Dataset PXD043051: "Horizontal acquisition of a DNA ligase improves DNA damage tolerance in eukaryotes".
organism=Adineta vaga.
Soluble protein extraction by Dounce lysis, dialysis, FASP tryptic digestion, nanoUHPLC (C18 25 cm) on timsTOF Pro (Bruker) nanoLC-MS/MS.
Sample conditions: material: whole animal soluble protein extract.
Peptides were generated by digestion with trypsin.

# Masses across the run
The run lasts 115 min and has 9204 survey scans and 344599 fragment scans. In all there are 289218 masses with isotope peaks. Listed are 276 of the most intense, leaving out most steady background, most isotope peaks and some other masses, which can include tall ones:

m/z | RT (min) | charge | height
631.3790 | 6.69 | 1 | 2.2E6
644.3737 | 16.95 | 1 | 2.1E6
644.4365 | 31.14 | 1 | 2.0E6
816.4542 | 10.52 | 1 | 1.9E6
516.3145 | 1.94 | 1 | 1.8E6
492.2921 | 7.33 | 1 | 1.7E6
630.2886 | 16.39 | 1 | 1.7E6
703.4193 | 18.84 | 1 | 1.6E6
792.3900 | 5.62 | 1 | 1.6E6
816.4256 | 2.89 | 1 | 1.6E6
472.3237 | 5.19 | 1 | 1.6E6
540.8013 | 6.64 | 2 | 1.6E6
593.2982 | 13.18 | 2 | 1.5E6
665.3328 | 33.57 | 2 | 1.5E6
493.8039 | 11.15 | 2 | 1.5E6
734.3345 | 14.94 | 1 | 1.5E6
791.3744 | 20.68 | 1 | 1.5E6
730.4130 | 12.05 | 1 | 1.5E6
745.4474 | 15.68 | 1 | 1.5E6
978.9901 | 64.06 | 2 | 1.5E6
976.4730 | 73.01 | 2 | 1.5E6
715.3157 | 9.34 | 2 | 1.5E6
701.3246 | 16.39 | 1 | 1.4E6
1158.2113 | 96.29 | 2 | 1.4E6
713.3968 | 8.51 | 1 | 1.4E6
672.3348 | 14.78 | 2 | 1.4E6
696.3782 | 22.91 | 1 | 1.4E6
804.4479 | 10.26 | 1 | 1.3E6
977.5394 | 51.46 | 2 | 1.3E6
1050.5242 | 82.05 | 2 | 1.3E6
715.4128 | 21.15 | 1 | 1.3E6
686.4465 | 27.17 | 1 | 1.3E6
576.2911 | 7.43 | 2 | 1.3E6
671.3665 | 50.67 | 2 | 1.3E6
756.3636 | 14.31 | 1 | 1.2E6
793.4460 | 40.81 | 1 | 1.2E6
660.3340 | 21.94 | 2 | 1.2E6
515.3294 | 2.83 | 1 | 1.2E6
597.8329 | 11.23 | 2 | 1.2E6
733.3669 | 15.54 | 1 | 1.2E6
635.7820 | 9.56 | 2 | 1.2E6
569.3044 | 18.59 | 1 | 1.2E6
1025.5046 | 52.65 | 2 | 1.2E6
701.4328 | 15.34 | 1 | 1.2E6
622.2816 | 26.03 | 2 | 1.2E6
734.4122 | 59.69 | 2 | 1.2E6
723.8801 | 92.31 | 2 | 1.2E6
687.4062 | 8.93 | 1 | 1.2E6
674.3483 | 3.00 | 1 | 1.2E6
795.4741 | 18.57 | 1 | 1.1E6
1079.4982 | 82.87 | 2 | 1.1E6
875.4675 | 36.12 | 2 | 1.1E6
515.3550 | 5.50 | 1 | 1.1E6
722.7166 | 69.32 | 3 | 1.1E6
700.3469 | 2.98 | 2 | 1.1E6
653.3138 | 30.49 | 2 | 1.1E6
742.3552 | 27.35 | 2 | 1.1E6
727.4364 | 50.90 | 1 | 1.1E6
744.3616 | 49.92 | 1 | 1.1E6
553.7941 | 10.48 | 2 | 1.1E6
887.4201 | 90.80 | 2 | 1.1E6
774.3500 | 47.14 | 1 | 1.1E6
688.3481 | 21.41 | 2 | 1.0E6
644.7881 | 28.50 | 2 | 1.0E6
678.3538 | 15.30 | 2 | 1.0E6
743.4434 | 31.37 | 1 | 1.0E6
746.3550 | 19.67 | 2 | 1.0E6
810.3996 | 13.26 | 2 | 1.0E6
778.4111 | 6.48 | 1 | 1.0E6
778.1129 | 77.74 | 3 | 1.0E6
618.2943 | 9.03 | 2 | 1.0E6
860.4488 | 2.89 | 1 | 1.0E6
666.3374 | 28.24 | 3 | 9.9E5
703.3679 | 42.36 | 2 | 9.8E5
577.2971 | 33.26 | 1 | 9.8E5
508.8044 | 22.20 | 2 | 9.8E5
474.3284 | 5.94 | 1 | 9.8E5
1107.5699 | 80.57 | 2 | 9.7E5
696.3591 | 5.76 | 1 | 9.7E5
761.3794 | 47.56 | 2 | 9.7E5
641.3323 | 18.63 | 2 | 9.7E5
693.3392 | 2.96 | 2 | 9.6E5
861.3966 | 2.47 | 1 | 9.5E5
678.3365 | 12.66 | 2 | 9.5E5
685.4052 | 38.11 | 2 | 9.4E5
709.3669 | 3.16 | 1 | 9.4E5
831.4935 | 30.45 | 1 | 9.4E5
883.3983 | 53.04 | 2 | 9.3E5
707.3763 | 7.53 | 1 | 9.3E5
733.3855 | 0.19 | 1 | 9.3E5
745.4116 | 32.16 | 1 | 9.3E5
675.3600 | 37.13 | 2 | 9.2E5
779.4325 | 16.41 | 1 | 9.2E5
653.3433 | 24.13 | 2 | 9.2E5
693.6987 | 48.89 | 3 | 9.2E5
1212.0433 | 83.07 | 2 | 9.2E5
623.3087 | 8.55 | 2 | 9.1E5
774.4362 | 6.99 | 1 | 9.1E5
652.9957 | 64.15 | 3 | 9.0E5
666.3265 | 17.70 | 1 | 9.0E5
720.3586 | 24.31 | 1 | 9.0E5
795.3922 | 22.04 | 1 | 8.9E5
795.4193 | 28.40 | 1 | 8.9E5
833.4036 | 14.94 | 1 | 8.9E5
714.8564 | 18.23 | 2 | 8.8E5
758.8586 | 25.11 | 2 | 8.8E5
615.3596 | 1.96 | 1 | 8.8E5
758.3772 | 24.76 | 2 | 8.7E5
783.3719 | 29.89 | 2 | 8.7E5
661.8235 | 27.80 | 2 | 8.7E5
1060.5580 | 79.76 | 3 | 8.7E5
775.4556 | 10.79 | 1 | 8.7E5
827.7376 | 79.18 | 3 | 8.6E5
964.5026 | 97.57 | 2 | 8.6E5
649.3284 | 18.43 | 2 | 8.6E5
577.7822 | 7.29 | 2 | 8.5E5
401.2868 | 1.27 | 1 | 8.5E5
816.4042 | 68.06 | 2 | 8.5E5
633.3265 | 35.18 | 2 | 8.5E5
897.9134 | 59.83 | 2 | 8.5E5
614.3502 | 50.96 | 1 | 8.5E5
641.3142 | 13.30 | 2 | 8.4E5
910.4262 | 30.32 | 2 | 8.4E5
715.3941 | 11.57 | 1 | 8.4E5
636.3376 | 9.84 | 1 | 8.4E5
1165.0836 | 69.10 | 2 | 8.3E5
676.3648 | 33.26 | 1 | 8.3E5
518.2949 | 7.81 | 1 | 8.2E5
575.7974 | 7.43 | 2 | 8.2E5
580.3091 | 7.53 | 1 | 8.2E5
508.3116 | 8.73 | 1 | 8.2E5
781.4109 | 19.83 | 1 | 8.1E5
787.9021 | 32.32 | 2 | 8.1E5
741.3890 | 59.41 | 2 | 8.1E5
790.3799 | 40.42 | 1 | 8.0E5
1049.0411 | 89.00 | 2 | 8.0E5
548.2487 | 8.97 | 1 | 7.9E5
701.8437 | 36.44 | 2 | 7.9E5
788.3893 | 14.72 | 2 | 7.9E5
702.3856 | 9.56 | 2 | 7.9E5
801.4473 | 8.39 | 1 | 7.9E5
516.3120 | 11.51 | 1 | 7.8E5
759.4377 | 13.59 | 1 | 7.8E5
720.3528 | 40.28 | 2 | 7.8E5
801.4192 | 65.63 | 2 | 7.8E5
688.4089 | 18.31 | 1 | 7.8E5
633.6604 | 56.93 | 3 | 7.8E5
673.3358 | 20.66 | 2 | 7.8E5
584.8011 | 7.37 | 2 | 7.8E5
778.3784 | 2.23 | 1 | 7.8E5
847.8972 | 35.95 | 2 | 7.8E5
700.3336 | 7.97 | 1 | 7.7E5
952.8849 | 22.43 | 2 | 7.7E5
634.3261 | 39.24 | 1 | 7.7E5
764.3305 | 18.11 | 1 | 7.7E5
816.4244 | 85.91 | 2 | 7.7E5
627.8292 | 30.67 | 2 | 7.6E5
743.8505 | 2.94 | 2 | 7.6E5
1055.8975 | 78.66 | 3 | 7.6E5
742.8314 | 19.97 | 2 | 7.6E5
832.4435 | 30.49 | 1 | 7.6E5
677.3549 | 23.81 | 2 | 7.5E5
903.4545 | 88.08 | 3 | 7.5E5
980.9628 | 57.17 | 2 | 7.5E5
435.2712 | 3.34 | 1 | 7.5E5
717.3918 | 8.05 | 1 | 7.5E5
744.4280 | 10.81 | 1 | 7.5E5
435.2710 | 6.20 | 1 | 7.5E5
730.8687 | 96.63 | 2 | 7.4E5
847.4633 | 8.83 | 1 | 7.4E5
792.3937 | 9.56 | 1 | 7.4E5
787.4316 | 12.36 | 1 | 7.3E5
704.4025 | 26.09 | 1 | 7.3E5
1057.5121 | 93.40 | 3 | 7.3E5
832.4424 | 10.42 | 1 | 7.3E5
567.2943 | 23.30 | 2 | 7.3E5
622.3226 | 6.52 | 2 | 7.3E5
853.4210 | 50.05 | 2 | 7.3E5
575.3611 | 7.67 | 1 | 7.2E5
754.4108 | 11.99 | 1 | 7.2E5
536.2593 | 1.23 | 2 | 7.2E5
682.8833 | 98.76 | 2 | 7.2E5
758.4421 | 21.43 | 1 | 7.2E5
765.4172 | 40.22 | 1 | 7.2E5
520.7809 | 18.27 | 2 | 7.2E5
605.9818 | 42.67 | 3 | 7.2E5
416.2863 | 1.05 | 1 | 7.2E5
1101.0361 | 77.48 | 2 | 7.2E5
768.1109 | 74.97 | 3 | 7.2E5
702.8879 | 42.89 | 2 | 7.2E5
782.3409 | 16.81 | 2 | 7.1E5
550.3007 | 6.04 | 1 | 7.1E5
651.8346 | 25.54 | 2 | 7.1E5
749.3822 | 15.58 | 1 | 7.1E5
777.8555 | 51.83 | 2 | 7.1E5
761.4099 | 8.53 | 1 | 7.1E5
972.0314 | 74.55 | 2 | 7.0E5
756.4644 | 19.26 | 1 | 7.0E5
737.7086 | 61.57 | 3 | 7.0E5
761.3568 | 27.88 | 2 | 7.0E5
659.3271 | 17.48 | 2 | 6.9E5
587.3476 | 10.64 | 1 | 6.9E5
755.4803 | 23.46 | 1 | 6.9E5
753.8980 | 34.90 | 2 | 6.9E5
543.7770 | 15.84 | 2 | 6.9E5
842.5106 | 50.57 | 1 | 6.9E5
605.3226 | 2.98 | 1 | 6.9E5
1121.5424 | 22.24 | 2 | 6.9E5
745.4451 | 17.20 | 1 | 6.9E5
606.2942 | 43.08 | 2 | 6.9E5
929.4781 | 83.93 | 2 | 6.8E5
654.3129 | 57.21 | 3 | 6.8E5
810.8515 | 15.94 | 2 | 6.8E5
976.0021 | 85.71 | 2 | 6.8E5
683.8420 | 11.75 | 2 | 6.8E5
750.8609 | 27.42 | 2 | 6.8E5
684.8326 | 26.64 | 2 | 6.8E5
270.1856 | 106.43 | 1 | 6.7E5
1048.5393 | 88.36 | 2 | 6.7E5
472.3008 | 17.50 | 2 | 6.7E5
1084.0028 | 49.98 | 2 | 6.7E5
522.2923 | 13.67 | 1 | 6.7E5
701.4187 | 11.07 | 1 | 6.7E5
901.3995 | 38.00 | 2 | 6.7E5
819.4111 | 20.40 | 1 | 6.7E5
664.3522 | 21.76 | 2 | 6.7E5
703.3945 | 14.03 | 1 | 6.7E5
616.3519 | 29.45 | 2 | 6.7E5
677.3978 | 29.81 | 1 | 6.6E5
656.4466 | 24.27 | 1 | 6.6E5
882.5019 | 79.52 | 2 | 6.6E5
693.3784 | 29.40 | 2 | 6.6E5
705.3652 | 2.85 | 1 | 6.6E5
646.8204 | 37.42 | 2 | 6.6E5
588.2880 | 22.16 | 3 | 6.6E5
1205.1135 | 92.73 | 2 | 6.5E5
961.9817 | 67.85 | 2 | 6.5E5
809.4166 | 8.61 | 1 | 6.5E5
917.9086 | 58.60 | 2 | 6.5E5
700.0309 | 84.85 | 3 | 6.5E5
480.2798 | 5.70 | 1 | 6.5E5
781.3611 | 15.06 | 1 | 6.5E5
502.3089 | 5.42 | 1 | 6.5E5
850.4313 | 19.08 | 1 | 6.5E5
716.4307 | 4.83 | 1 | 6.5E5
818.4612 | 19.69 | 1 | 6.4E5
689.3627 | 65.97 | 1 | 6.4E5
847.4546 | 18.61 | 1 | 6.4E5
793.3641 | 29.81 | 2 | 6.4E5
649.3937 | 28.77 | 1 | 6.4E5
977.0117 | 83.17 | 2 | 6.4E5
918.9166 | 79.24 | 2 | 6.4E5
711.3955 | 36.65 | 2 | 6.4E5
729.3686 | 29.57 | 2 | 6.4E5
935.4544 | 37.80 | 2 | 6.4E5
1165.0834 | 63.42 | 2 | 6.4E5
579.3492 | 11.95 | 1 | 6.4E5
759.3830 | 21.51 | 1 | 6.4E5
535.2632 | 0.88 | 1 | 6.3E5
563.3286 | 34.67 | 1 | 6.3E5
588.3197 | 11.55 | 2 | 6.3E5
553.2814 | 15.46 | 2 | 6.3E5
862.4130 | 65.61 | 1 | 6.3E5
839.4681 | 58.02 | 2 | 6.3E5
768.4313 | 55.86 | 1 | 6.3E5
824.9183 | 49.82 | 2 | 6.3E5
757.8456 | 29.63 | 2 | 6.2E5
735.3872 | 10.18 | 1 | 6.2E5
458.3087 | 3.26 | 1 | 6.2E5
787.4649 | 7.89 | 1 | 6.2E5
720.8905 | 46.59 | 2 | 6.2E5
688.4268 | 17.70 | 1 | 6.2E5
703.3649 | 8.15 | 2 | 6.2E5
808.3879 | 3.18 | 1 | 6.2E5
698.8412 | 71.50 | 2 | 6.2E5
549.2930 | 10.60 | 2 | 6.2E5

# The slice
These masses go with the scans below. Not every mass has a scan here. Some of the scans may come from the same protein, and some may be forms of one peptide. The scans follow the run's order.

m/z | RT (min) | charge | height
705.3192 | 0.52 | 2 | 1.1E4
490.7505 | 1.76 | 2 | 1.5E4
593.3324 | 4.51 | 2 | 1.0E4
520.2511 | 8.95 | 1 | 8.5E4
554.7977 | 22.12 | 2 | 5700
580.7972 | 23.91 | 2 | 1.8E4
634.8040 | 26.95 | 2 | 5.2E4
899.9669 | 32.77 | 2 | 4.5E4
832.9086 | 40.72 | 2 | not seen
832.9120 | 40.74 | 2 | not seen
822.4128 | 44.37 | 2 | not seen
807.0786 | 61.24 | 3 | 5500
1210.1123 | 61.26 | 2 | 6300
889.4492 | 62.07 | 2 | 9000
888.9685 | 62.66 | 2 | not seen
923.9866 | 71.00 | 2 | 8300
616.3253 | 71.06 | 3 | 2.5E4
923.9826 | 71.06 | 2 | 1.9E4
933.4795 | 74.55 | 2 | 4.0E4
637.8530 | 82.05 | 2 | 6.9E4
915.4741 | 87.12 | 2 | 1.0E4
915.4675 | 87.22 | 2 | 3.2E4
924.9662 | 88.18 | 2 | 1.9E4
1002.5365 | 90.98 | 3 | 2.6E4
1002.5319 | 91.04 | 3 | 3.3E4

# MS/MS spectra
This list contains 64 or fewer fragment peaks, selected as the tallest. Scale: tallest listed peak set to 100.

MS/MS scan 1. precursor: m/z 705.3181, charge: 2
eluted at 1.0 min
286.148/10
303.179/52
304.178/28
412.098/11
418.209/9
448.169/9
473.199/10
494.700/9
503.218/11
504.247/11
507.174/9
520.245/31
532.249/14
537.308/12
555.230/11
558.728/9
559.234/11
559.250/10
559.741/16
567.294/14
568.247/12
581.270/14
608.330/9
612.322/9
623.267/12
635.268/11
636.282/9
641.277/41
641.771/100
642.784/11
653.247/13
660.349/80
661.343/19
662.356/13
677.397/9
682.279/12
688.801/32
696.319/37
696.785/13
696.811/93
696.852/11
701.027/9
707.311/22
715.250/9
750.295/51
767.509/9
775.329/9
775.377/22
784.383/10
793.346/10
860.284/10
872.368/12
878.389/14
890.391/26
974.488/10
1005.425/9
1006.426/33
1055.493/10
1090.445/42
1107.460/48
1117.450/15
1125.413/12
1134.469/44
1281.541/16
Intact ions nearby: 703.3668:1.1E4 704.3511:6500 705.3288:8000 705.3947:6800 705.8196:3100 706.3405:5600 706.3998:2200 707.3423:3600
Fragment ions: 303.18 -> y2 | 418.21 -> y3 | 532.25 -> y4 | 660.35 -> y5 | 775.38 -> y6 | 890.39 -> y7 | 1005.43 -> y8 | 503.22 -> y8^2 | 1134.47 -> y9 | 1281.54 -> y10 | 641.28 -> y10^2 | 520.25 -> b4 | 635.27 -> b5 | 750.30 -> b6 | 878.39 -> b7 | 1107.46 -> b9 | 286.15 -> y2-NH3 | 494.70 -> y8-NH3^2 | 1117.45 -> y9-NH3 | 558.73 -> y9-H2O^2 | 1090.45 -> b9-NH3 | 696.32 -> precursor-H2O^2 | 696.81 -> precursor-NH3^2 | 473.20 -> int. DDKN | 507.17 -> int. FEDD | 559.23 -> y9-H2O^2 13C
Top candidate: KFEDDDKNDQR (0.99)
From: Calcium-transporting ATPase (B3G3X4, Adineta vaga)

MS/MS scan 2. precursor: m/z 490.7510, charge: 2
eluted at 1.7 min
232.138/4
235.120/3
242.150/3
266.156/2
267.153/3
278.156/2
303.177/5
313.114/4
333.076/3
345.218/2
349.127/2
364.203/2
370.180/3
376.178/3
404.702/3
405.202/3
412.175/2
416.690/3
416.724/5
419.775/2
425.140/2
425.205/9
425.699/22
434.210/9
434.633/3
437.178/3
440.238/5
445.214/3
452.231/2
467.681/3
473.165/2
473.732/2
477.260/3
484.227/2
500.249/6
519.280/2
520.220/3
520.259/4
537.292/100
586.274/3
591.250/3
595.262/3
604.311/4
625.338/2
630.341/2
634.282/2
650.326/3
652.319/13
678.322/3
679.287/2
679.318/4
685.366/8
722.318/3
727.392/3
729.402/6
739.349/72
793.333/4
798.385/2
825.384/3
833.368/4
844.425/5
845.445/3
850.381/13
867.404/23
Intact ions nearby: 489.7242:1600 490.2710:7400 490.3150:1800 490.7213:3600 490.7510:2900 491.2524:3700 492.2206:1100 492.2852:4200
Fragment ions: 232.14 -> y2 | 303.18 -> y3 | 440.24 -> y4 | 537.29 -> y5 | 652.32 -> y6 | 739.35 -> y7 | 370.18 -> y7^2 | 867.40 -> y8 | 434.21 -> y8^2 | 242.15 -> b2 | 678.32 -> b6 | 520.26 -> y5-NH3 | 722.32 -> y7-NH3 | 850.38 -> y8-NH3 | 425.21 -> y8-H2O^2 | 425.70 -> y8-NH3^2 | 650.33 -> a6 | 235.12 -> int. PH | 437.18 -> int. SDPH
Top candidate: IQSDPHAGR (0.65) or LQSDPHAGR (0.35)
From: Calcium-transporting ATPase (B3G3X4, Adineta vaga)

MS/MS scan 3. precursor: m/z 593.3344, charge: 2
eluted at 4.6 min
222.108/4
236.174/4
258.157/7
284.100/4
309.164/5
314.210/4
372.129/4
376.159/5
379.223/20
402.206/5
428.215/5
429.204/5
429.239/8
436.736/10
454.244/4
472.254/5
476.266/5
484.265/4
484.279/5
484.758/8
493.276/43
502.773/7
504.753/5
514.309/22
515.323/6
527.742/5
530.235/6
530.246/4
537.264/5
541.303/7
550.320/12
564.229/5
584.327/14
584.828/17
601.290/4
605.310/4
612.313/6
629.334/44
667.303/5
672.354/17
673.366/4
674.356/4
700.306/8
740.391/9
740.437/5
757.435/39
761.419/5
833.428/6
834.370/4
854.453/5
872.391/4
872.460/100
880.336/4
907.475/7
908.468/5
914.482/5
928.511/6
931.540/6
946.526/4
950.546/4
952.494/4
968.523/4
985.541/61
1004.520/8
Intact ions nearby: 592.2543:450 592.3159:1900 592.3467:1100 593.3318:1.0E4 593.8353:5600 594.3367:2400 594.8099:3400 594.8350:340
Fragment ions: 514.31 -> y4 | 629.33 -> y5 | 757.44 -> y6 | 379.22 -> y6^2 | 872.46 -> y7 | 436.74 -> y7^2 | 985.54 -> y8 | 493.28 -> y8^2 | 314.21 -> b3 | 429.24 -> b4 | 672.35 -> b6 | 914.48 -> b8 | 612.31 -> y5-NH3 | 740.39 -> y6-NH3 | 854.45 -> y7-H2O | 428.22 -> y7-NH3^2 | 968.52 -> y8-NH3 | 484.27 -> y8-H2O^2 | 484.76 -> y8-NH3^2 | 541.30 -> y9-NH3^2 | 584.33 -> precursor-H2O^2 | 584.83 -> precursor-NH3^2
Top candidate: SIIDKDNKPR (0.99)
From: Calcium-transporting ATPase (B3G3X4, Adineta vaga)

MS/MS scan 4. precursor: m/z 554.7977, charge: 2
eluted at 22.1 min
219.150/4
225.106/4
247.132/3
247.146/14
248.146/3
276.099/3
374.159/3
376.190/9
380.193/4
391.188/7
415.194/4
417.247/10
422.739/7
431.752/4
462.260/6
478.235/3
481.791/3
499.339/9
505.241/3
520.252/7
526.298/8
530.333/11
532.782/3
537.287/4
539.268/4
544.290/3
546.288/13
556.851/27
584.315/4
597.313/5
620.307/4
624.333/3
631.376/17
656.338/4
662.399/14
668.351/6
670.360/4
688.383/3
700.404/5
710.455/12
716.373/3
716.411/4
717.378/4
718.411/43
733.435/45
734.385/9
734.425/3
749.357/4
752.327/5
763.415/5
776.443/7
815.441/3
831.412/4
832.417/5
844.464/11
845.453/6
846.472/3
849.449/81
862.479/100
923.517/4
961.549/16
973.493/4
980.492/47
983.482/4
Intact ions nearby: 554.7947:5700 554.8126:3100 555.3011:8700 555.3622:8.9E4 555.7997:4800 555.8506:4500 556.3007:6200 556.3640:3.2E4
Fragment ions: 417.25 -> y3 | 530.33 -> y4 | 631.38 -> y5 | 718.41 -> y6 | 849.45 -> y7 | 980.49 -> y8 | 391.19 -> b3 | 700.40 -> y6-H2O | 832.42 -> y7-NH3 | 374.16 -> b3-NH3 | 546.29 -> precursor-NH3^2
Top candidate: KMMSTIIER (0.99)
From: Calcium-transporting ATPase (B3G3X4, Adineta vaga)

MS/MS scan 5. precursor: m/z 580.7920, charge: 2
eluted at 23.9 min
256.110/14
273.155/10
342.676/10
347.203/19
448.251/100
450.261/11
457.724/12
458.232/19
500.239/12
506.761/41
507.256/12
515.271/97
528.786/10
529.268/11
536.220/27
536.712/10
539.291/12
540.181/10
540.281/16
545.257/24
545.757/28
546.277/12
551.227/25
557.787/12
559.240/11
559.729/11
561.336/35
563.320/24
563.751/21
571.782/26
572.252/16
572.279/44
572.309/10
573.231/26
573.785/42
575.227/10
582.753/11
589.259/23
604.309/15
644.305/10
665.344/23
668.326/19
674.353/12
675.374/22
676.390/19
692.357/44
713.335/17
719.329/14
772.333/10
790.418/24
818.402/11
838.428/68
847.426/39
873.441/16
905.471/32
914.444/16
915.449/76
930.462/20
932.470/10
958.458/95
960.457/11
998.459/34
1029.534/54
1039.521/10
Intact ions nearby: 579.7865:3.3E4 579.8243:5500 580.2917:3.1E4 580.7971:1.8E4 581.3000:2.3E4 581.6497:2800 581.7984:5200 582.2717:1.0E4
Fragment ions: 347.20 -> y3 | 448.25 -> y4 | 561.34 -> y5 | 675.37 -> y6 | 847.43 -> y8 | 930.46 -> y9 | 1029.53 -> y10 | 515.27 -> y10^2 | 713.34 -> b7 | 506.76 -> y10-NH3^2 | 571.78 -> precursor-H2O^2 | 572.28 -> precursor-NH3^2
Top candidate: MVT[Dehydrated]GDNITTAR (0.90)
From: Calcium-transporting ATPase (B3G3X4, Adineta vaga)

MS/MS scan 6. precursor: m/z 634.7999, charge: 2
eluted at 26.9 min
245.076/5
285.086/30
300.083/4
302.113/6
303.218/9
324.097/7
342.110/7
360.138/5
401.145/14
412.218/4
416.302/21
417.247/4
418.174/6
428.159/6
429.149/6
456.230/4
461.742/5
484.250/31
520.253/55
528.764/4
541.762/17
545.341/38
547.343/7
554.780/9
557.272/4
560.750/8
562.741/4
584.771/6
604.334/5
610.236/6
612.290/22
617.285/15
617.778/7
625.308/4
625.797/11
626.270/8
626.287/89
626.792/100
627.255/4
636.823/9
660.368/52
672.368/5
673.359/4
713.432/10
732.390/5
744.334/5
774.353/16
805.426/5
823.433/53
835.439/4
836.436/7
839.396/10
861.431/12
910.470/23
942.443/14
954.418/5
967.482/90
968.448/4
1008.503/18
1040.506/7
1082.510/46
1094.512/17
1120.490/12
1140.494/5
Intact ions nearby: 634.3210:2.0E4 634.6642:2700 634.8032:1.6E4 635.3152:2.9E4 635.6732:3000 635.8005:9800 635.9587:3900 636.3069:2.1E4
Fragment ions: 303.22 -> y2 | 416.30 -> y3 | 545.34 -> y4 | 660.37 -> y5 | 823.43 -> y6 | 412.22 -> y6^2 | 910.47 -> y7 | 967.48 -> y8 | 484.25 -> y8^2 | 1082.51 -> y9 | 541.76 -> y9^2 | 302.11 -> b2 | 805.43 -> y6-H2O | 428.16 -> b4-H2O | 625.80 -> precursor-H2O^2 | 626.29 -> precursor-NH3^2 | 245.08 -> int. DE | 626.79 -> precursor-NH3^2 13C
Top candidate: WDGSYDEIRK (0.99)
From: Calcium-transporting ATPase (B3G3X4, Adineta vaga)

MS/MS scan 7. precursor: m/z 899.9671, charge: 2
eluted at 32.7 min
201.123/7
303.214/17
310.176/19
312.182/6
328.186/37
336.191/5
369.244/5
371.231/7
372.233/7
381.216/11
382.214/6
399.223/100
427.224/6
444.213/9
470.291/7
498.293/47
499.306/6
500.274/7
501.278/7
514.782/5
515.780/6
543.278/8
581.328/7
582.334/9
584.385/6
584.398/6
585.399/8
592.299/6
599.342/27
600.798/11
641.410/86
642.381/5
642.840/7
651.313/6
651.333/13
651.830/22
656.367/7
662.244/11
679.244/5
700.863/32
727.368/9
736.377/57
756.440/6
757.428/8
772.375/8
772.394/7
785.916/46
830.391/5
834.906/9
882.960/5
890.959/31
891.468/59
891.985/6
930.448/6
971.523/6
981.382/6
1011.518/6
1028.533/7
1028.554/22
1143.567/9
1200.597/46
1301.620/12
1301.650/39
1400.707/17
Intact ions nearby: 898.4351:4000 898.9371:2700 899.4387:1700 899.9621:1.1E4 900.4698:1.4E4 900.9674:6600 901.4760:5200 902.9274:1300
Fragment ions: 303.21 -> y2 | 584.39 -> y5 | 641.41 -> y6 | 756.44 -> y7 | 971.52 -> y9 | 1028.55 -> y10 | 514.78 -> y10^2 | 1143.57 -> y11 | 1200.60 -> y12 | 600.80 -> y12^2 | 1301.65 -> y13 | 651.33 -> y13^2 | 1400.71 -> y14 | 700.86 -> y14^2 | 736.38 -> y15^2 | 785.92 -> y16^2 | 328.19 -> b3 | 399.22 -> b4 | 498.29 -> b5 | 599.34 -> b6 | 656.37 -> b7 | 1011.52 -> y10-NH3 | 592.30 -> y12-NH3^2 | 727.37 -> y15-H2O^2 | 310.18 -> b3-H2O | 381.22 -> b4-H2O | 581.33 -> b6-H2O | 201.12 -> a2 | 371.23 -> a4 | 890.96 -> precursor-H2O^2 | 891.47 -> precursor-NH3^2
Top candidate: EVVAVTGDGTNDGPALKR (0.99)
From: Calcium-transporting ATPase (B3G3X4, Adineta vaga)

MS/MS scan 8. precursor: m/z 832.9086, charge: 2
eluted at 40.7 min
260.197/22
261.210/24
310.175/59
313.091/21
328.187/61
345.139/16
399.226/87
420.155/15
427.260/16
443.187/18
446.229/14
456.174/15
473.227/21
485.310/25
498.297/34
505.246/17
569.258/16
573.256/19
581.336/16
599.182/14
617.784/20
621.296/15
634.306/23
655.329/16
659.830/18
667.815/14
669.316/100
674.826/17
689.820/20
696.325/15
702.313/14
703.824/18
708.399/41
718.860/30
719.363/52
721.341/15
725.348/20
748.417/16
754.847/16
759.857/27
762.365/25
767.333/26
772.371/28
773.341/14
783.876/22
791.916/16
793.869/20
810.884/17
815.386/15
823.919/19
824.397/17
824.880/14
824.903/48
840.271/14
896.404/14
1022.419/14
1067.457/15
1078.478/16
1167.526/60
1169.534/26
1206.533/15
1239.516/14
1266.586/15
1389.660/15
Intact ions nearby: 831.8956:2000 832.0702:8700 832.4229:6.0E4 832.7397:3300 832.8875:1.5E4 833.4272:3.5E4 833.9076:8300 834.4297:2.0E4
Fragment ions: 260.20 -> y2 | 485.31 -> y5 | 1167.53 -> y12 | 1266.59 -> y13 | 669.32 -> y14^2 | 718.86 -> y15^2 | 328.19 -> b3 | 399.23 -> b4 | 498.30 -> b5 | 310.18 -> b3-H2O | 581.34 -> b6-H2O | 823.92 -> precursor-H2O^2 | 824.40 -> precursor-NH3^2 | 719.36 -> y15^2 13C
Top candidate: EVVAVTGDGTNDGPALK with a sodium ion in place of a proton (+21.982 Da); the site is not settled (0.40)
From: Calcium-transporting ATPase (B3G3X4, Adineta vaga), if the peptide is right

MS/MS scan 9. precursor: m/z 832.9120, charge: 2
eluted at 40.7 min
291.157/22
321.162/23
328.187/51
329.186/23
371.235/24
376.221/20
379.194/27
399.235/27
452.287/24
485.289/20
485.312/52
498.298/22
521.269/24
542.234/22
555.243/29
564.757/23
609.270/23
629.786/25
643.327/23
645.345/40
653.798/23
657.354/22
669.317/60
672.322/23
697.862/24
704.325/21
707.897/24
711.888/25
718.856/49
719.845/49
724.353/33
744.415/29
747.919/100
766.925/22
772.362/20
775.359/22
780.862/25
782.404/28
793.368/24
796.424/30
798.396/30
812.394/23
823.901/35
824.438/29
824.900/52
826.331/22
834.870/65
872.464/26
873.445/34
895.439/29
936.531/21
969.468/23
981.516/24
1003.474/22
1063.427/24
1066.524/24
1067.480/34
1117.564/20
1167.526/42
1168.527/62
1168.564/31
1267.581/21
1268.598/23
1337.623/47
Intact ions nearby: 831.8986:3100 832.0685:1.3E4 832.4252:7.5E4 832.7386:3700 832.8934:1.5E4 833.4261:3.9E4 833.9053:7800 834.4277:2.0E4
Fragment ions: 485.31 -> y5 | 872.46 -> y9 | 1167.53 -> y12 | 1337.62 -> y14 | 669.32 -> y14^2 | 718.86 -> y15^2 | 328.19 -> b3 | 498.30 -> b5 | 793.37 -> b8 | 798.40 -> y8-NH3 | 775.36 -> b8-H2O | 823.90 -> precursor-H2O^2
Top candidate: EVVAVTGDGTNDGPALK with a sodium ion in place of a proton (+21.982 Da); the site is not settled (0.40)
From: Calcium-transporting ATPase (B3G3X4, Adineta vaga), if the peptide is right

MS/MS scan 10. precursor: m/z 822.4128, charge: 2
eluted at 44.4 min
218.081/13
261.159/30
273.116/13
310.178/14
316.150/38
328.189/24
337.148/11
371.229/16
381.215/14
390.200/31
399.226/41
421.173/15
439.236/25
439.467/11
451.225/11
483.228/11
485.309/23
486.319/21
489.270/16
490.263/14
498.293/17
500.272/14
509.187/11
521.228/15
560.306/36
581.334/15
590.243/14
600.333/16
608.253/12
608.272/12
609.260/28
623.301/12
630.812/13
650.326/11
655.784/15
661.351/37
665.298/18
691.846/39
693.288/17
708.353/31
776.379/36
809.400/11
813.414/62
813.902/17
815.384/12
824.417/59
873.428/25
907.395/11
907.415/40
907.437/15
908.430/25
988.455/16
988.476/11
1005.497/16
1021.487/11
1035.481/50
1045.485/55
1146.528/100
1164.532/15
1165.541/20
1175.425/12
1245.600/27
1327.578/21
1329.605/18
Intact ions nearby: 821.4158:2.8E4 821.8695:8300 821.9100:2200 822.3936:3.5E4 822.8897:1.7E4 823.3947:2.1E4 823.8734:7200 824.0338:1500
Relative to scan 7, this peptide measures about 155.11 Da lighter. The peaks in common include that scan's b3, b4 and b5. Moved by the same mass: scan 7's y10 to 873.43 (y9 here), y11 to 988.46 (y10 here), y12 to 1045.49 (y11 here), y13 to 1146.53 (y12 here), y14 to 1245.60 (y13 here).
Fragment ions: 485.31 -> y5 | 600.33 -> y6 | 873.43 -> y9 | 988.46 -> y10 | 1045.49 -> y11 | 1146.53 -> y12 | 1245.60 -> y13 | 623.30 -> y13^2 | 708.35 -> y15^2 | 328.19 -> b3 | 399.23 -> b4 | 498.29 -> b5 | 310.18 -> b3-H2O | 381.22 -> b4-H2O | 581.33 -> b6-H2O | 371.23 -> a4 | 813.41 -> precursor-H2O^2 | 813.90 -> precursor-NH3^2
Top candidate: EVVAVTGDGTN[Deamidated]DGPALK (0.95)
From: Calcium-transporting ATPase (B3G3X4, Adineta vaga)

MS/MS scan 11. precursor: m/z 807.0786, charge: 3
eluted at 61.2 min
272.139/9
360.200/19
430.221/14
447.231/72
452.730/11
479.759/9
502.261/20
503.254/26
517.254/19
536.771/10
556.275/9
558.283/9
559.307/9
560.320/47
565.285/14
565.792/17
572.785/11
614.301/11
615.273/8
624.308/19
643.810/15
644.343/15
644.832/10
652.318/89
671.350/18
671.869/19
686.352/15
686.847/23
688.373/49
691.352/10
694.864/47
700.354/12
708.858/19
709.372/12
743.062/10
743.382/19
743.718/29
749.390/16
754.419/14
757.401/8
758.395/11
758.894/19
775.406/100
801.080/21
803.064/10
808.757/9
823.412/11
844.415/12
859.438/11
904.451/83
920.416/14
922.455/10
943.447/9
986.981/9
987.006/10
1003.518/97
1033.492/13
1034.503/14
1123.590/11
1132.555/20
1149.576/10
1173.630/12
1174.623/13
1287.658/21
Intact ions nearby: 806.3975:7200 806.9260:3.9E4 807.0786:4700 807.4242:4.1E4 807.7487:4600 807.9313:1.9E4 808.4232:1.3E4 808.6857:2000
Fragment ions: 360.20 -> y3 | 447.23 -> y4 | 560.32 -> y5 | 688.37 -> y6 | 775.41 -> y7 | 904.45 -> y8 | 452.73 -> y8^2 | 1003.52 -> y9 | 502.26 -> y9^2 | 1173.63 -> y11 | 1287.66 -> y12 | 644.34 -> y12^2 | 920.42 -> b8 | 1033.49 -> b9 | 517.25 -> b9^2 | 1132.56 -> b10 | 652.32 -> b12^2 | 708.86 -> b13^2 | 758.40 -> b14^2 | 987.01 -> b18^2 | 272.14 -> y2-NH3 | 671.35 -> y6-NH3 | 757.40 -> y7-H2O | 643.81 -> b12-NH3^2 | 700.35 -> b13-NH3^2 | 749.39 -> b14-H2O^2 | 801.08 -> precursor-H2O^3 | 758.89 -> b14^2 13C | 1034.50 -> b9 13C | 1174.62 -> y11 13C
Top candidate: SSPQDKYNLVNGIVESQISANR (0.99)
From: Calcium-transporting ATPase (B3G3X4, Adineta vaga)

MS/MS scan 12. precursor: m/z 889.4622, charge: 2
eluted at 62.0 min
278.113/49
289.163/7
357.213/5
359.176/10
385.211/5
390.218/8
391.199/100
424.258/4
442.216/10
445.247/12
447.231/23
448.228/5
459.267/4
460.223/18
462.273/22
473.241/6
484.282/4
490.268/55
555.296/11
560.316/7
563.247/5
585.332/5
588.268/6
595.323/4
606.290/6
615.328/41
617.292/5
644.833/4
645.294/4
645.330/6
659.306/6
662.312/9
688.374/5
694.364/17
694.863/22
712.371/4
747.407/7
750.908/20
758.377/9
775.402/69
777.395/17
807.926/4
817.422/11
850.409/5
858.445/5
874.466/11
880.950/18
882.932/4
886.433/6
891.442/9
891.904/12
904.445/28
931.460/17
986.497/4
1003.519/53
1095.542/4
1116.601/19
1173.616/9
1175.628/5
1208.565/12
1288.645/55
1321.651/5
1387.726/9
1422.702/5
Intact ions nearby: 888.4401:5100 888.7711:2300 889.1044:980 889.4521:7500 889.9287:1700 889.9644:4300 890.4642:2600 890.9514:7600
Compared with scan 11, this peptide measures about 641.30 Da lighter. Shared peaks include scan 11's y4, y5, y6, y8 and y11.
Fragment ions: 289.16 -> y2 | 447.23 -> y4 | 560.32 -> y5 | 688.37 -> y6 | 904.45 -> y8 | 1116.60 -> y10 | 1173.62 -> y11 | 1288.65 -> y12 | 644.83 -> y12^2 | 1387.73 -> y13 | 694.36 -> y13^2 | 750.91 -> y14^2 | 807.93 -> y15^2 | 278.11 -> b2 | 391.20 -> b3 | 490.27 -> b4 | 662.31 -> b6 | 775.40 -> b7 | 874.47 -> b8 | 1003.52 -> b9 | 886.43 -> y8-H2O | 473.24 -> b4-NH3 | 588.27 -> b5-NH3 | 645.29 -> b6-NH3 | 758.38 -> b7-NH3 | 986.50 -> b9-NH3 | 462.27 -> a4 | 747.41 -> a7 | 880.95 -> precursor-NH3^2 | 385.21 -> int. LVN[Deamidated]G | 645.33 -> y12^2 13C | 694.86 -> y13^2 13C
Top candidate: YNLVN[Deamidated]GIVESQISANR (0.99)
From: Calcium-transporting ATPase (B3G3X4, Adineta vaga)

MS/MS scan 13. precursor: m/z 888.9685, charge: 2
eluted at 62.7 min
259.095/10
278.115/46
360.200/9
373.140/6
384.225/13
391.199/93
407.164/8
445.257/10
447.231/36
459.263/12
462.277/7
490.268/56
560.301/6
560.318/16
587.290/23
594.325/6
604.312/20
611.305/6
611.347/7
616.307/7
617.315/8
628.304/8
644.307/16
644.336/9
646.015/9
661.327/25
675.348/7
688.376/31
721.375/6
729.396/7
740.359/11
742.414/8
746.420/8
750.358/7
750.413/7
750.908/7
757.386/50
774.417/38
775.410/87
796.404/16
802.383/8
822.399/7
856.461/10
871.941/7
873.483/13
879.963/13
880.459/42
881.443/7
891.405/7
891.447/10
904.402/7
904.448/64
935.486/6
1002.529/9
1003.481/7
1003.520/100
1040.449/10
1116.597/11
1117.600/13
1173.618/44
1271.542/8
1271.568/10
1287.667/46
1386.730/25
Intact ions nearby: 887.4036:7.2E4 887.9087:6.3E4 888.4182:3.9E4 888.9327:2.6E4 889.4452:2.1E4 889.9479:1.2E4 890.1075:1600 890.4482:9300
Against scan 12, the neutral mass is about 0.99 Da lighter. The peaks in common include that scan's b3, b4, y4, y5, y6, y8, y10 and y11. Moved by the same mass: that scan's b6 to 661.33, b7 to 774.42, b8 to 873.48, b9 to 1002.53, y12 to 1287.67.
Fragment ions: 360.20 -> y3 | 447.23 -> y4 | 560.32 -> y5 | 688.38 -> y6 | 775.41 -> y7 | 904.45 -> y8 | 1003.52 -> y9 | 1116.60 -> y10 | 1173.62 -> y11 | 1287.67 -> y12 | 644.34 -> y12^2 | 1386.73 -> y13 | 750.41 -> y14^2 | 278.12 -> b2 | 391.20 -> b3 | 490.27 -> b4 | 604.31 -> b5 | 661.33 -> b6 | 774.42 -> b7 | 873.48 -> b8 | 1002.53 -> b9 | 587.29 -> b5-NH3 | 644.31 -> b6-NH3 | 757.39 -> b7-NH3 | 856.46 -> b8-NH3 | 746.42 -> a7 | 879.96 -> precursor-H2O^2 | 880.46 -> precursor-NH3^2 | 384.23 -> int. LVNG | 750.91 -> y14^2 13C | 1117.60 -> y10 13C
Top candidate: YNLVNGIVESQISANR (0.99)
From: Calcium-transporting ATPase (B3G3X4, Adineta vaga)

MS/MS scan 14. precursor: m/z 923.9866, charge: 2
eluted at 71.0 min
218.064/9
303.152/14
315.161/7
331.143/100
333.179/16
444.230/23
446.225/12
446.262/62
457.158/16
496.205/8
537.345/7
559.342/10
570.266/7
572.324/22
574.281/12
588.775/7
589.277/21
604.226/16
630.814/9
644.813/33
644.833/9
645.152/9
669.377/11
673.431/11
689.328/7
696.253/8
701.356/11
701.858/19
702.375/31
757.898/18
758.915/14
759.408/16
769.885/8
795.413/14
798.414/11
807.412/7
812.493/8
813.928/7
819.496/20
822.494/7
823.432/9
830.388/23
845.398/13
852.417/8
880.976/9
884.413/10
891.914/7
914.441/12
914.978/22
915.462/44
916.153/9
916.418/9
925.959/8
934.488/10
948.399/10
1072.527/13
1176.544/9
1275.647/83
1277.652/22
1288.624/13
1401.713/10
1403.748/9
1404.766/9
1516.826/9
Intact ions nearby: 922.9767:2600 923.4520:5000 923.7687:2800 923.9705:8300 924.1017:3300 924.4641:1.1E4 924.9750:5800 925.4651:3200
Fragment ions: 333.18 -> y3 | 446.26 -> y4 | 559.34 -> y5 | 819.50 -> y7 | 1275.65 -> y11 | 1403.75 -> y12 | 702.38 -> y12^2 | 1516.83 -> y13 | 758.92 -> y13^2 | 218.06 -> b2 | 331.14 -> b3 | 444.23 -> b4 | 572.32 -> b5 | 669.38 -> b6 | 798.41 -> b7 | 1288.62 -> b11 | 644.81 -> b11^2 | 1401.71 -> b12 | 701.36 -> b12^2 | 757.90 -> b13^2 | 315.16 -> y3-H2O | 303.15 -> a3 | 914.98 -> precursor-H2O^2 | 915.46 -> precursor-NH3^2 | 457.16 -> int. PEDD | 604.23 -> int. PEDDF
Top candidate: C[Carbamidomethyl]GIIKPEDDFLILEGK (0.99)
From: Calcium-transporting ATPase (B3G3X4, Adineta vaga)

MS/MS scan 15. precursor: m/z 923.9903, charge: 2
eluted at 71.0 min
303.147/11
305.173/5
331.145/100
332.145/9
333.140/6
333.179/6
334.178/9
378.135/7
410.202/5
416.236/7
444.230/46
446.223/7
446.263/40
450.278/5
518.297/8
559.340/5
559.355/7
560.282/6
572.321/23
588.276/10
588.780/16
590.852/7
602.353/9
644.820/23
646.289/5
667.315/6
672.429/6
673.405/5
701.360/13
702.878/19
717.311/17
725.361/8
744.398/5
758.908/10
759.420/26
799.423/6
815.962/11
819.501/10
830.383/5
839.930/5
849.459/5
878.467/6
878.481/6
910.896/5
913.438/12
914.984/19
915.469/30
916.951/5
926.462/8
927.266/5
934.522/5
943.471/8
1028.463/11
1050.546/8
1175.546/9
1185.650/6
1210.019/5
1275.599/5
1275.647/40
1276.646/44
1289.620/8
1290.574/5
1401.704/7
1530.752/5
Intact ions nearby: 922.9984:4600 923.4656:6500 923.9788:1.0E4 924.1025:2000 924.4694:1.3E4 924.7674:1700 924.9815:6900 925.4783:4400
The same precursor as scan 14 and at about the same time. The peaks in common include scan 14's b12, b12^2, y3, y4, y5, y7, y11 and y13^2.
Fragment ions: 333.18 -> y3 | 446.26 -> y4 | 559.34 -> y5 | 672.43 -> y6 | 819.50 -> y7 | 934.52 -> y8 | 1275.65 -> y11 | 758.91 -> y13^2 | 331.15 -> b3 | 444.23 -> b4 | 572.32 -> b5 | 913.44 -> b8 | 1028.46 -> b9 | 1175.55 -> b10 | 588.28 -> b10^2 | 644.82 -> b11^2 | 1401.70 -> b12 | 701.36 -> b12^2 | 303.15 -> a3 | 416.24 -> a4 | 914.98 -> precursor-H2O^2 | 915.47 -> precursor-NH3^2 | 717.31 -> int. PEDDFL | 1276.65 -> y11 13C
Top candidate: C[Carbamidomethyl]GIIKPEDDFLILEGK (0.99)
From: Calcium-transporting ATPase (B3G3X4, Adineta vaga)

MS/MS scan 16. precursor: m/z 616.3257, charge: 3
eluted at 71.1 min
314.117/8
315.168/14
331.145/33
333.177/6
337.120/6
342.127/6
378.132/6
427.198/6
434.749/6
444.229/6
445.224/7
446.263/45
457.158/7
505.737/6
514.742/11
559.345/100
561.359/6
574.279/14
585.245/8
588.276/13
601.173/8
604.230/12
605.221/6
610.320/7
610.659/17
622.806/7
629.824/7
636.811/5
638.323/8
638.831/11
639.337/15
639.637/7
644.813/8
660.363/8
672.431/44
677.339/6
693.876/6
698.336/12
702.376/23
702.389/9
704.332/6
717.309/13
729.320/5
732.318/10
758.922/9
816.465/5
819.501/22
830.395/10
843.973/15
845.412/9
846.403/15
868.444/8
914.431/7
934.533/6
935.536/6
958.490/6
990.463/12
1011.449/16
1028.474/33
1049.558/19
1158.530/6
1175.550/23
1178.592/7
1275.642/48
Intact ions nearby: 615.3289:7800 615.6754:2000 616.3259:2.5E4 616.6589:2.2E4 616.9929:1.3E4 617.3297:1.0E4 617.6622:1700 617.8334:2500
The same neutral mass as scan 14, in a different charge state and at about the same time. The peaks in common include scan 14's b11^2, y3, y4, y5, y7, y11, y12^2 and y13^2.
Fragment ions: 333.18 -> y3 | 446.26 -> y4 | 559.35 -> y5 | 672.43 -> y6 | 819.50 -> y7 | 934.53 -> y8 | 1049.56 -> y9 | 1178.59 -> y10 | 1275.64 -> y11 | 638.32 -> y11^2 | 702.38 -> y12^2 | 758.92 -> y13^2 | 843.97 -> y15^2 | 331.15 -> b3 | 444.23 -> b4 | 1028.47 -> b9 | 514.74 -> b9^2 | 1175.55 -> b10 | 588.28 -> b10^2 | 644.81 -> b11^2 | 315.17 -> y3-H2O | 629.82 -> y11-NH3^2 | 1011.45 -> b9-NH3 | 505.74 -> b9-H2O^2 | 1158.53 -> b10-NH3 | 610.32 -> precursor-H2O^3 | 610.66 -> precursor-NH3^3 | 378.13 -> int. DDF | 457.16 -> int. PEDD | 604.23 -> int. PEDDF | 717.31 -> int. PEDDFL | 935.54 -> y8 13C
Top candidate: C[Carbamidomethyl]GIIKPEDDFLILEGK (0.99)
From: Calcium-transporting ATPase (B3G3X4, Adineta vaga)

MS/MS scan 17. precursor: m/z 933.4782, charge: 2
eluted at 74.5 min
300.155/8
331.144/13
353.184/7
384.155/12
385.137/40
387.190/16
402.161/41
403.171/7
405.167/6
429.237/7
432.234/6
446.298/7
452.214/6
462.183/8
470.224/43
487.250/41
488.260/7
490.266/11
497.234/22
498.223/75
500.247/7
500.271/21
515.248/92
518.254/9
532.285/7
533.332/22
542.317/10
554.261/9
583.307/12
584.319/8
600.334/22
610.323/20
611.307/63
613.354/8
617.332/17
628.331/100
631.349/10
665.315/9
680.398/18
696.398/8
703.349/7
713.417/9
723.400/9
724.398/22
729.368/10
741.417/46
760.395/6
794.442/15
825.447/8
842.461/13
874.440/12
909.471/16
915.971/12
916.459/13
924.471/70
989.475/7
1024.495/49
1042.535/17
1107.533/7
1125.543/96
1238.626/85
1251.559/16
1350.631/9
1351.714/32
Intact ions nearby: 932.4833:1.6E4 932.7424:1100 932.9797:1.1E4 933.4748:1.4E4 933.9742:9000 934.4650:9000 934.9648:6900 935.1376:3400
Fragment ions: 446.30 -> y4 | 533.33 -> y5 | 680.40 -> y6 | 794.44 -> y7 | 909.47 -> y8 | 1024.50 -> y9 | 1125.54 -> y10 | 1238.63 -> y11 | 1351.71 -> y12 | 402.16 -> b4 | 515.25 -> b5 | 628.33 -> b6 | 741.42 -> b7 | 842.46 -> b8 | 1107.53 -> y10-H2O | 384.16 -> b4-H2O | 385.14 -> b4-NH3 | 497.23 -> b5-H2O | 498.22 -> b5-NH3 | 610.32 -> b6-H2O | 611.31 -> b6-NH3 | 723.40 -> b7-H2O | 487.25 -> a5 | 600.33 -> a6 | 713.42 -> a7 | 924.47 -> precursor-H2O^2 | 387.19 -> int. ASDI | 429.24 -> int. SDII
Top candidate: QASDIILTDDNFSSIVK (0.99)
From: Calcium-transporting ATPase (B3G3X4, Adineta vaga)
Probable co-eluting peptide: AVC[Carbamidomethyl]MLSNTTAIAEAWAR, 2+, precursor 932.96. Ions: 331.14 -> b3 | 432.23 -> y3 | 462.18 -> b4 | 703.35 -> y6

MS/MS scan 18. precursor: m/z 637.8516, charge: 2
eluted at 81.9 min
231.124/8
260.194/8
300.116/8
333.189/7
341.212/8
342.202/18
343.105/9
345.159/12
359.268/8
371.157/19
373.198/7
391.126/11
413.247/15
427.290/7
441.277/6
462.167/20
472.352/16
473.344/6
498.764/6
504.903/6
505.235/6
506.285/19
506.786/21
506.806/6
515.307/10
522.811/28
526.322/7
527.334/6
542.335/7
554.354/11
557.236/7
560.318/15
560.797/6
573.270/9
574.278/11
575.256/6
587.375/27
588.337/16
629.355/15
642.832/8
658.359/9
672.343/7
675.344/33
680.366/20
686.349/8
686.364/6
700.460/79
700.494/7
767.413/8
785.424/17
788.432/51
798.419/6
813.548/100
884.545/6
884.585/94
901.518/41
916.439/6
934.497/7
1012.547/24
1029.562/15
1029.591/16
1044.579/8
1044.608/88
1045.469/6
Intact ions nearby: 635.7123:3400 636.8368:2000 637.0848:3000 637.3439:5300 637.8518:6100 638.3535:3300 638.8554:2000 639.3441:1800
Fragment ions: 260.19 -> y2 | 359.27 -> y3 | 472.35 -> y4 | 587.38 -> y5 | 700.46 -> y6 | 813.55 -> y7 | 884.59 -> y8 | 1044.61 -> y9 | 522.81 -> y9^2 | 391.13 -> b3 | 462.17 -> b4 | 575.26 -> b5 | 916.44 -> b8 | 557.24 -> b5-H2O | 342.20 -> int. LLD | 345.16 -> int. C[Carbamidomethyl]AL
Top candidate: TEC[Carbamidomethyl]ALLDLVLK (0.99)
From: Calcium-transporting ATPase (B3G3X4, Adineta vaga)

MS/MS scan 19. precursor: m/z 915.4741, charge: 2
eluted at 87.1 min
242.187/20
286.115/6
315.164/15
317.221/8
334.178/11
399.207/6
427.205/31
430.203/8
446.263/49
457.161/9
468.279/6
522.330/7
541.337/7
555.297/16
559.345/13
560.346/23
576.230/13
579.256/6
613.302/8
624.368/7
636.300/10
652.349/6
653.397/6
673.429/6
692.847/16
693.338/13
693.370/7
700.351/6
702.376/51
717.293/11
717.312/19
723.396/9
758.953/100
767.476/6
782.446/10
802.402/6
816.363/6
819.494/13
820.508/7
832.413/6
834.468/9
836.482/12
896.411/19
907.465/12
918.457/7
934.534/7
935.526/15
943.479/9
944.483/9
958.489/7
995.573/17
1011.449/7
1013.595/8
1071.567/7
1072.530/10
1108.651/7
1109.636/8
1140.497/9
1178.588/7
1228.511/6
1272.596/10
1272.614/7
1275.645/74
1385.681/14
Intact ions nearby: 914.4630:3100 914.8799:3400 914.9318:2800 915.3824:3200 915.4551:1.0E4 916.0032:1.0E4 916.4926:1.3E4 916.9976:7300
Fragment ions: 446.26 -> y4 | 559.35 -> y5 | 819.49 -> y7 | 934.53 -> y8 | 1178.59 -> y10 | 1275.65 -> y11 | 702.38 -> y12^2 | 427.21 -> b4 | 555.30 -> b5 | 652.35 -> b6 | 896.41 -> b8 | 1011.45 -> b9 | 636.30 -> b11^2 | 692.85 -> b12^2 | 315.16 -> y3-H2O | 541.34 -> y5-H2O | 693.37 -> y12-H2O^2 | 1140.50 -> b10-H2O | 399.21 -> a4 | 242.19 -> int. IK | 457.16 -> int. PEDD | 468.28 -> int. IKPE | 717.31 -> int. PEDDFL
Top candidate: C[Pyro-carbamidomethyl]GIIKPEDDFLILEGK (0.35)
From: Calcium-transporting ATPase (B3G3X4, Adineta vaga), if the peptide is right

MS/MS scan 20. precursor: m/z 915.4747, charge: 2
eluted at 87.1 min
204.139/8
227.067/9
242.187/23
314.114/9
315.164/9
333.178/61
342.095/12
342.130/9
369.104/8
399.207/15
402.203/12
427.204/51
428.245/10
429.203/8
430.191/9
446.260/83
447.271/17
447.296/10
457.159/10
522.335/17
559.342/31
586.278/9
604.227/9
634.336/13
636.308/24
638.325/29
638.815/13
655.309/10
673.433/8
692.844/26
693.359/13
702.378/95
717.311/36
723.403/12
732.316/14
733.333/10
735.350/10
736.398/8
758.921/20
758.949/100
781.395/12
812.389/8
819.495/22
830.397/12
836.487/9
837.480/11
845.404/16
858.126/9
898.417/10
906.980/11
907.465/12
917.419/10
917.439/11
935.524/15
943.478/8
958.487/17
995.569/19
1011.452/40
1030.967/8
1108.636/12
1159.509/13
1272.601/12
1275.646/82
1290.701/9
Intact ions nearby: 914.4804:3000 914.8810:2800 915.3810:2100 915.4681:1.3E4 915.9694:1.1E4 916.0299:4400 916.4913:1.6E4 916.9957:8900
Against scan 16, this peptide measures about 17.02 Da lighter. The peaks in common include scan 16's y3, y4, y5, y7, y11, y11^2, y12^2 and y13^2. Shifted by that mass, divided by the ion's charge: scan 16's b4 to 427.20, b9 to 1011.45, b11^2 to 636.31.
Fragment ions: 333.18 -> y3 | 446.26 -> y4 | 559.34 -> y5 | 819.50 -> y7 | 1275.65 -> y11 | 638.33 -> y11^2 | 702.38 -> y12^2 | 758.92 -> y13^2 | 314.11 -> b3 | 427.20 -> b4 | 781.40 -> b7 | 1011.45 -> b9 | 636.31 -> b11^2 | 692.84 -> b12^2 | 315.16 -> y3-H2O | 428.25 -> y4-H2O | 693.36 -> y12-H2O^2 | 634.34 -> b6-H2O | 399.21 -> a4 | 242.19 -> int. IK | 342.13 -> int. PED | 457.16 -> int. PEDD | 604.23 -> int. PEDDF | 717.31 -> int. PEDDFL
Top candidate: C[Pyro-carbamidomethyl]GIIKPEDDFLILEGK (0.70)
From: Calcium-transporting ATPase (B3G3X4, Adineta vaga), if the peptide is right

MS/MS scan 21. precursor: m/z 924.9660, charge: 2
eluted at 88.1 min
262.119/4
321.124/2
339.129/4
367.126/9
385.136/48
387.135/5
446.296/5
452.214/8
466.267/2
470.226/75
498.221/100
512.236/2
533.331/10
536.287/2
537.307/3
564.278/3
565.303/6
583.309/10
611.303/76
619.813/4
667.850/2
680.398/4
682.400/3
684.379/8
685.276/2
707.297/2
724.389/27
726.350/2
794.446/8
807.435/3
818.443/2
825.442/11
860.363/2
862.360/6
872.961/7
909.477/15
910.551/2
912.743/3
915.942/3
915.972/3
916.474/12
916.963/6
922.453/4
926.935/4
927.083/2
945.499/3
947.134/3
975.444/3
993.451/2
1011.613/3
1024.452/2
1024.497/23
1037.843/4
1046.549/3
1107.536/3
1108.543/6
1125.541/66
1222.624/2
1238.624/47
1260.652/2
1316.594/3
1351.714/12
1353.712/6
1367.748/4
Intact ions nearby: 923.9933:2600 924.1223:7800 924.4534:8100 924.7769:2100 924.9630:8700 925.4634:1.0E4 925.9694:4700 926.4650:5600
Compared with scan 17, the neutral mass is about 17.02 Da lighter. Shared peaks include that scan's y5, y6, y7, y8, y9, y10, y11 and y12. Moved by the same mass: that scan's b4 to 385.14, b5 to 498.22, b6 to 611.30, b7 to 724.39, b8 to 825.44.
Fragment ions: 446.30 -> y4 | 533.33 -> y5 | 680.40 -> y6 | 794.45 -> y7 | 909.48 -> y8 | 1024.50 -> y9 | 1125.54 -> y10 | 1238.62 -> y11 | 619.81 -> y11^2 | 1351.71 -> y12 | 385.14 -> b4 | 498.22 -> b5 | 611.30 -> b6 | 724.39 -> b7 | 825.44 -> b8 | 1316.59 -> b12 | 1107.54 -> y10-H2O | 667.85 -> y12-NH3^2 | 367.13 -> b4-H2O | 807.44 -> b8-H2O | 922.45 -> b9-H2O | 470.23 -> a5 | 583.31 -> a6 | 915.97 -> precursor-H2O^2 | 262.12 -> int. NF
Top candidate: [Gln->pyro-Glu]-QASDIILTDDNFSSIVK (0.99)
From: Calcium-transporting ATPase (B3G3X4, Adineta vaga)

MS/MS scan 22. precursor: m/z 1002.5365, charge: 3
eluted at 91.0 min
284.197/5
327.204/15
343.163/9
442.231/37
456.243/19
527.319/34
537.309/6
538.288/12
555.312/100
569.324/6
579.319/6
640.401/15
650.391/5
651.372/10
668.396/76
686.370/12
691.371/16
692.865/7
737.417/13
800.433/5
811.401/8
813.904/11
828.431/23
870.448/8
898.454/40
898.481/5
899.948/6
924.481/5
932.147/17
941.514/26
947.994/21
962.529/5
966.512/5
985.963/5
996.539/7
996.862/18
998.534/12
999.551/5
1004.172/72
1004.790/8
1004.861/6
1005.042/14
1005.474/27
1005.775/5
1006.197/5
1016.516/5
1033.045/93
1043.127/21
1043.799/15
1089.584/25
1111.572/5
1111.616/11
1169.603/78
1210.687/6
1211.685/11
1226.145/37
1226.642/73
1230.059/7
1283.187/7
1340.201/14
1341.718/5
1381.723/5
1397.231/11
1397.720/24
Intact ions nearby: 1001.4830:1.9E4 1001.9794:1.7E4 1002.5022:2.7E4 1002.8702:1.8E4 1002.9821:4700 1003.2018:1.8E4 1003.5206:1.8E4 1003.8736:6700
Fragment ions: 686.37 -> y6 | 1381.72 -> y12 | 691.37 -> y12^2 | 898.45 -> y16^2 | 947.99 -> y17^2 | 1033.05 -> y19^2 | 1089.58 -> y20^2 | 1169.60 -> y21^2 | 1226.15 -> y22^2 | 1340.20 -> y24^2 | 1397.23 -> y25^2 | 327.20 -> b3 | 442.23 -> b4 | 555.31 -> b5 | 668.40 -> b6 | 828.43 -> b7 | 941.51 -> b8 | 998.53 -> b9 | 1111.62 -> b10 | 1210.69 -> b11 | 537.31 -> b5-H2O | 538.29 -> b5-NH3 | 650.39 -> b6-H2O | 651.37 -> b6-NH3 | 811.40 -> b7-NH3 | 924.48 -> b8-NH3 | 527.32 -> a5 | 640.40 -> a6 | 800.43 -> a7 | 996.54 -> precursor-H2O^3 | 996.86 -> precursor-NH3^3 | 284.20 -> int. IGI | 343.16 -> int. NDL | 456.24 -> int. NDLI | 1226.64 -> y22^2 13C
Top candidate: IVNDLIC[Carbamidomethyl]IGIVGIEDPVRDEVPEAIEK (0.90)
From: Calcium-transporting ATPase (B3G3X4, Adineta vaga)

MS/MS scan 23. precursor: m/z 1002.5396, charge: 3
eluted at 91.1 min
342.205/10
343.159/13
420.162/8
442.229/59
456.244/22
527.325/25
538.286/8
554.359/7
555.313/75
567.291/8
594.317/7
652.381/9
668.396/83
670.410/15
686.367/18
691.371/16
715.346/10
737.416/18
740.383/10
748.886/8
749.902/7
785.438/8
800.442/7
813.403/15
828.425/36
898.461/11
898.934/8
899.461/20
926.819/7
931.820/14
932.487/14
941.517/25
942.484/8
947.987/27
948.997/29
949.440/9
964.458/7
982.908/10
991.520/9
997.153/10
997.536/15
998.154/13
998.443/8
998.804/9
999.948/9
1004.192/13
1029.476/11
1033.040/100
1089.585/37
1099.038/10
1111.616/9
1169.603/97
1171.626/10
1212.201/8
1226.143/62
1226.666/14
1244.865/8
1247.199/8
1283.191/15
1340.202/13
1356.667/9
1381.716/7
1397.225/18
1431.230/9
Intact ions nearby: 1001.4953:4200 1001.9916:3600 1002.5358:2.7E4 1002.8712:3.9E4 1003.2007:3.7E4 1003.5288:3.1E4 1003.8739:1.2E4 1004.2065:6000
The same precursor as scan 22 and at about the same time. Recurring here: scan 22's y16^2, y17^2, y19^2, y20^2, y21^2, y22^2, y24^2 and y25^2.
Fragment ions: 686.37 -> y6 | 785.44 -> y7 | 1381.72 -> y12 | 691.37 -> y12^2 | 748.89 -> y13^2 | 813.40 -> y14^2 | 898.46 -> y16^2 | 947.99 -> y17^2 | 1033.04 -> y19^2 | 1089.59 -> y20^2 | 1169.60 -> y21^2 | 1226.14 -> y22^2 | 1340.20 -> y24^2 | 1397.23 -> y25^2 | 931.82 -> y25^3 | 442.23 -> b4 | 555.31 -> b5 | 668.40 -> b6 | 828.43 -> b7 | 941.52 -> b8 | 1111.62 -> b10 | 538.29 -> b5-NH3 | 342.21 -> int. DLI | 343.16 -> int. NDL | 456.24 -> int. NDLI
Top candidate: IVNDLIC[Carbamidomethyl]IGIVGIEDPVRDEVPEAIEK (0.99)
From: Calcium-transporting ATPase (B3G3X4, Adineta vaga)

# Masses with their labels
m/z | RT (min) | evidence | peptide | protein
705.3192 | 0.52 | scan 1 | KFEDDDKNDQR | Calcium-transporting ATPase (B3G3X4)
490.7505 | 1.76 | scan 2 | IQSDPHAGR (I or L uncertain) | Calcium-transporting ATPase (B3G3X4)
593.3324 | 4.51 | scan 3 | SIIDKDNKPR | Calcium-transporting ATPase (B3G3X4)
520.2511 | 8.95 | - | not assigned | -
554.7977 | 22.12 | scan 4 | KMMSTIIER | Calcium-transporting ATPase (B3G3X4)
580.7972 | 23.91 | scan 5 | MVT[Dehydrated]GDNITTAR | Calcium-transporting ATPase (B3G3X4)
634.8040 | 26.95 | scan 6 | WDGSYDEIRK | Calcium-transporting ATPase (B3G3X4)
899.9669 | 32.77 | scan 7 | EVVAVTGDGTNDGPALKR | Calcium-transporting ATPase (B3G3X4)
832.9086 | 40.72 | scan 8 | EVVAVTGDGTNDGPALK and a sodium ion in place of a proton (+21.982 Da), position not fixed by the fragments (only a guess) | Calcium-transporting ATPase (B3G3X4), if the peptide is right
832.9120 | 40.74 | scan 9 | EVVAVTGDGTNDGPALK with a sodium ion in place of a proton (+21.982 Da); the site is not settled (only a guess) | Calcium-transporting ATPase (B3G3X4), if the peptide is right
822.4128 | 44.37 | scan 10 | EVVAVTGDGTN[Deamidated]DGPALK | Calcium-transporting ATPase (B3G3X4)
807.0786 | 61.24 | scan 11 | SSPQDKYNLVNGIVESQISANR | Calcium-transporting ATPase (B3G3X4)
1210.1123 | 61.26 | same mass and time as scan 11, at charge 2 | SSPQDKYNLVNGIVESQISANR | Calcium-transporting ATPase (B3G3X4)
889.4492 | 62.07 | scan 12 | YNLVN[Deamidated]GIVESQISANR | Calcium-transporting ATPase (B3G3X4)
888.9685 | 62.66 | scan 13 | YNLVNGIVESQISANR | Calcium-transporting ATPase (B3G3X4)
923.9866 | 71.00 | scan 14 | C[Carbamidomethyl]GIIKPEDDFLILEGK | Calcium-transporting ATPase (B3G3X4)
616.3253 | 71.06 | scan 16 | C[Carbamidomethyl]GIIKPEDDFLILEGK | Calcium-transporting ATPase (B3G3X4)
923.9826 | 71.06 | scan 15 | C[Carbamidomethyl]GIIKPEDDFLILEGK | Calcium-transporting ATPase (B3G3X4)
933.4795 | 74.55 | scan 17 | QASDIILTDDNFSSIVK | Calcium-transporting ATPase (B3G3X4)
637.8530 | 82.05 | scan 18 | TEC[Carbamidomethyl]ALLDLVLK | Calcium-transporting ATPase (B3G3X4)
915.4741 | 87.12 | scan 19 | C[Pyro-carbamidomethyl]GIIKPEDDFLILEGK (only a guess) | Calcium-transporting ATPase (B3G3X4), if the peptide is right
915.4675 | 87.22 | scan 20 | C[Pyro-carbamidomethyl]GIIKPEDDFLILEGK (uncertain) | Calcium-transporting ATPase (B3G3X4), if the peptide is right
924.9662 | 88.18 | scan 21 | [Gln->pyro-Glu]-QASDIILTDDNFSSIVK | Calcium-transporting ATPase (B3G3X4)
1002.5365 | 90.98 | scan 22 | IVNDLIC[Carbamidomethyl]IGIVGIEDPVRDEVPEAIEK | Calcium-transporting ATPase (B3G3X4)
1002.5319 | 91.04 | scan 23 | IVNDLIC[Carbamidomethyl]IGIVGIEDPVRDEVPEAIEK | Calcium-transporting ATPase (B3G3X4)

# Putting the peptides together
- Scans 1, 2, 3, 4, 5, 6, 7, 10, 11, 12, 13, 14, 15, 16, 17, 18, 21, 22 and 23: 14 peptides of Calcium-transporting ATPase (B3G3X4, Adineta vaga). These scans cover residues 780-800, 818-826, 847-856, 902-928, 938-948, 954-969, 1000-1039, 1056-1072, 1195-1203 and 1324-1334 of its 1438 residues. Scans 8, 9, 19 and 20 may belong here too.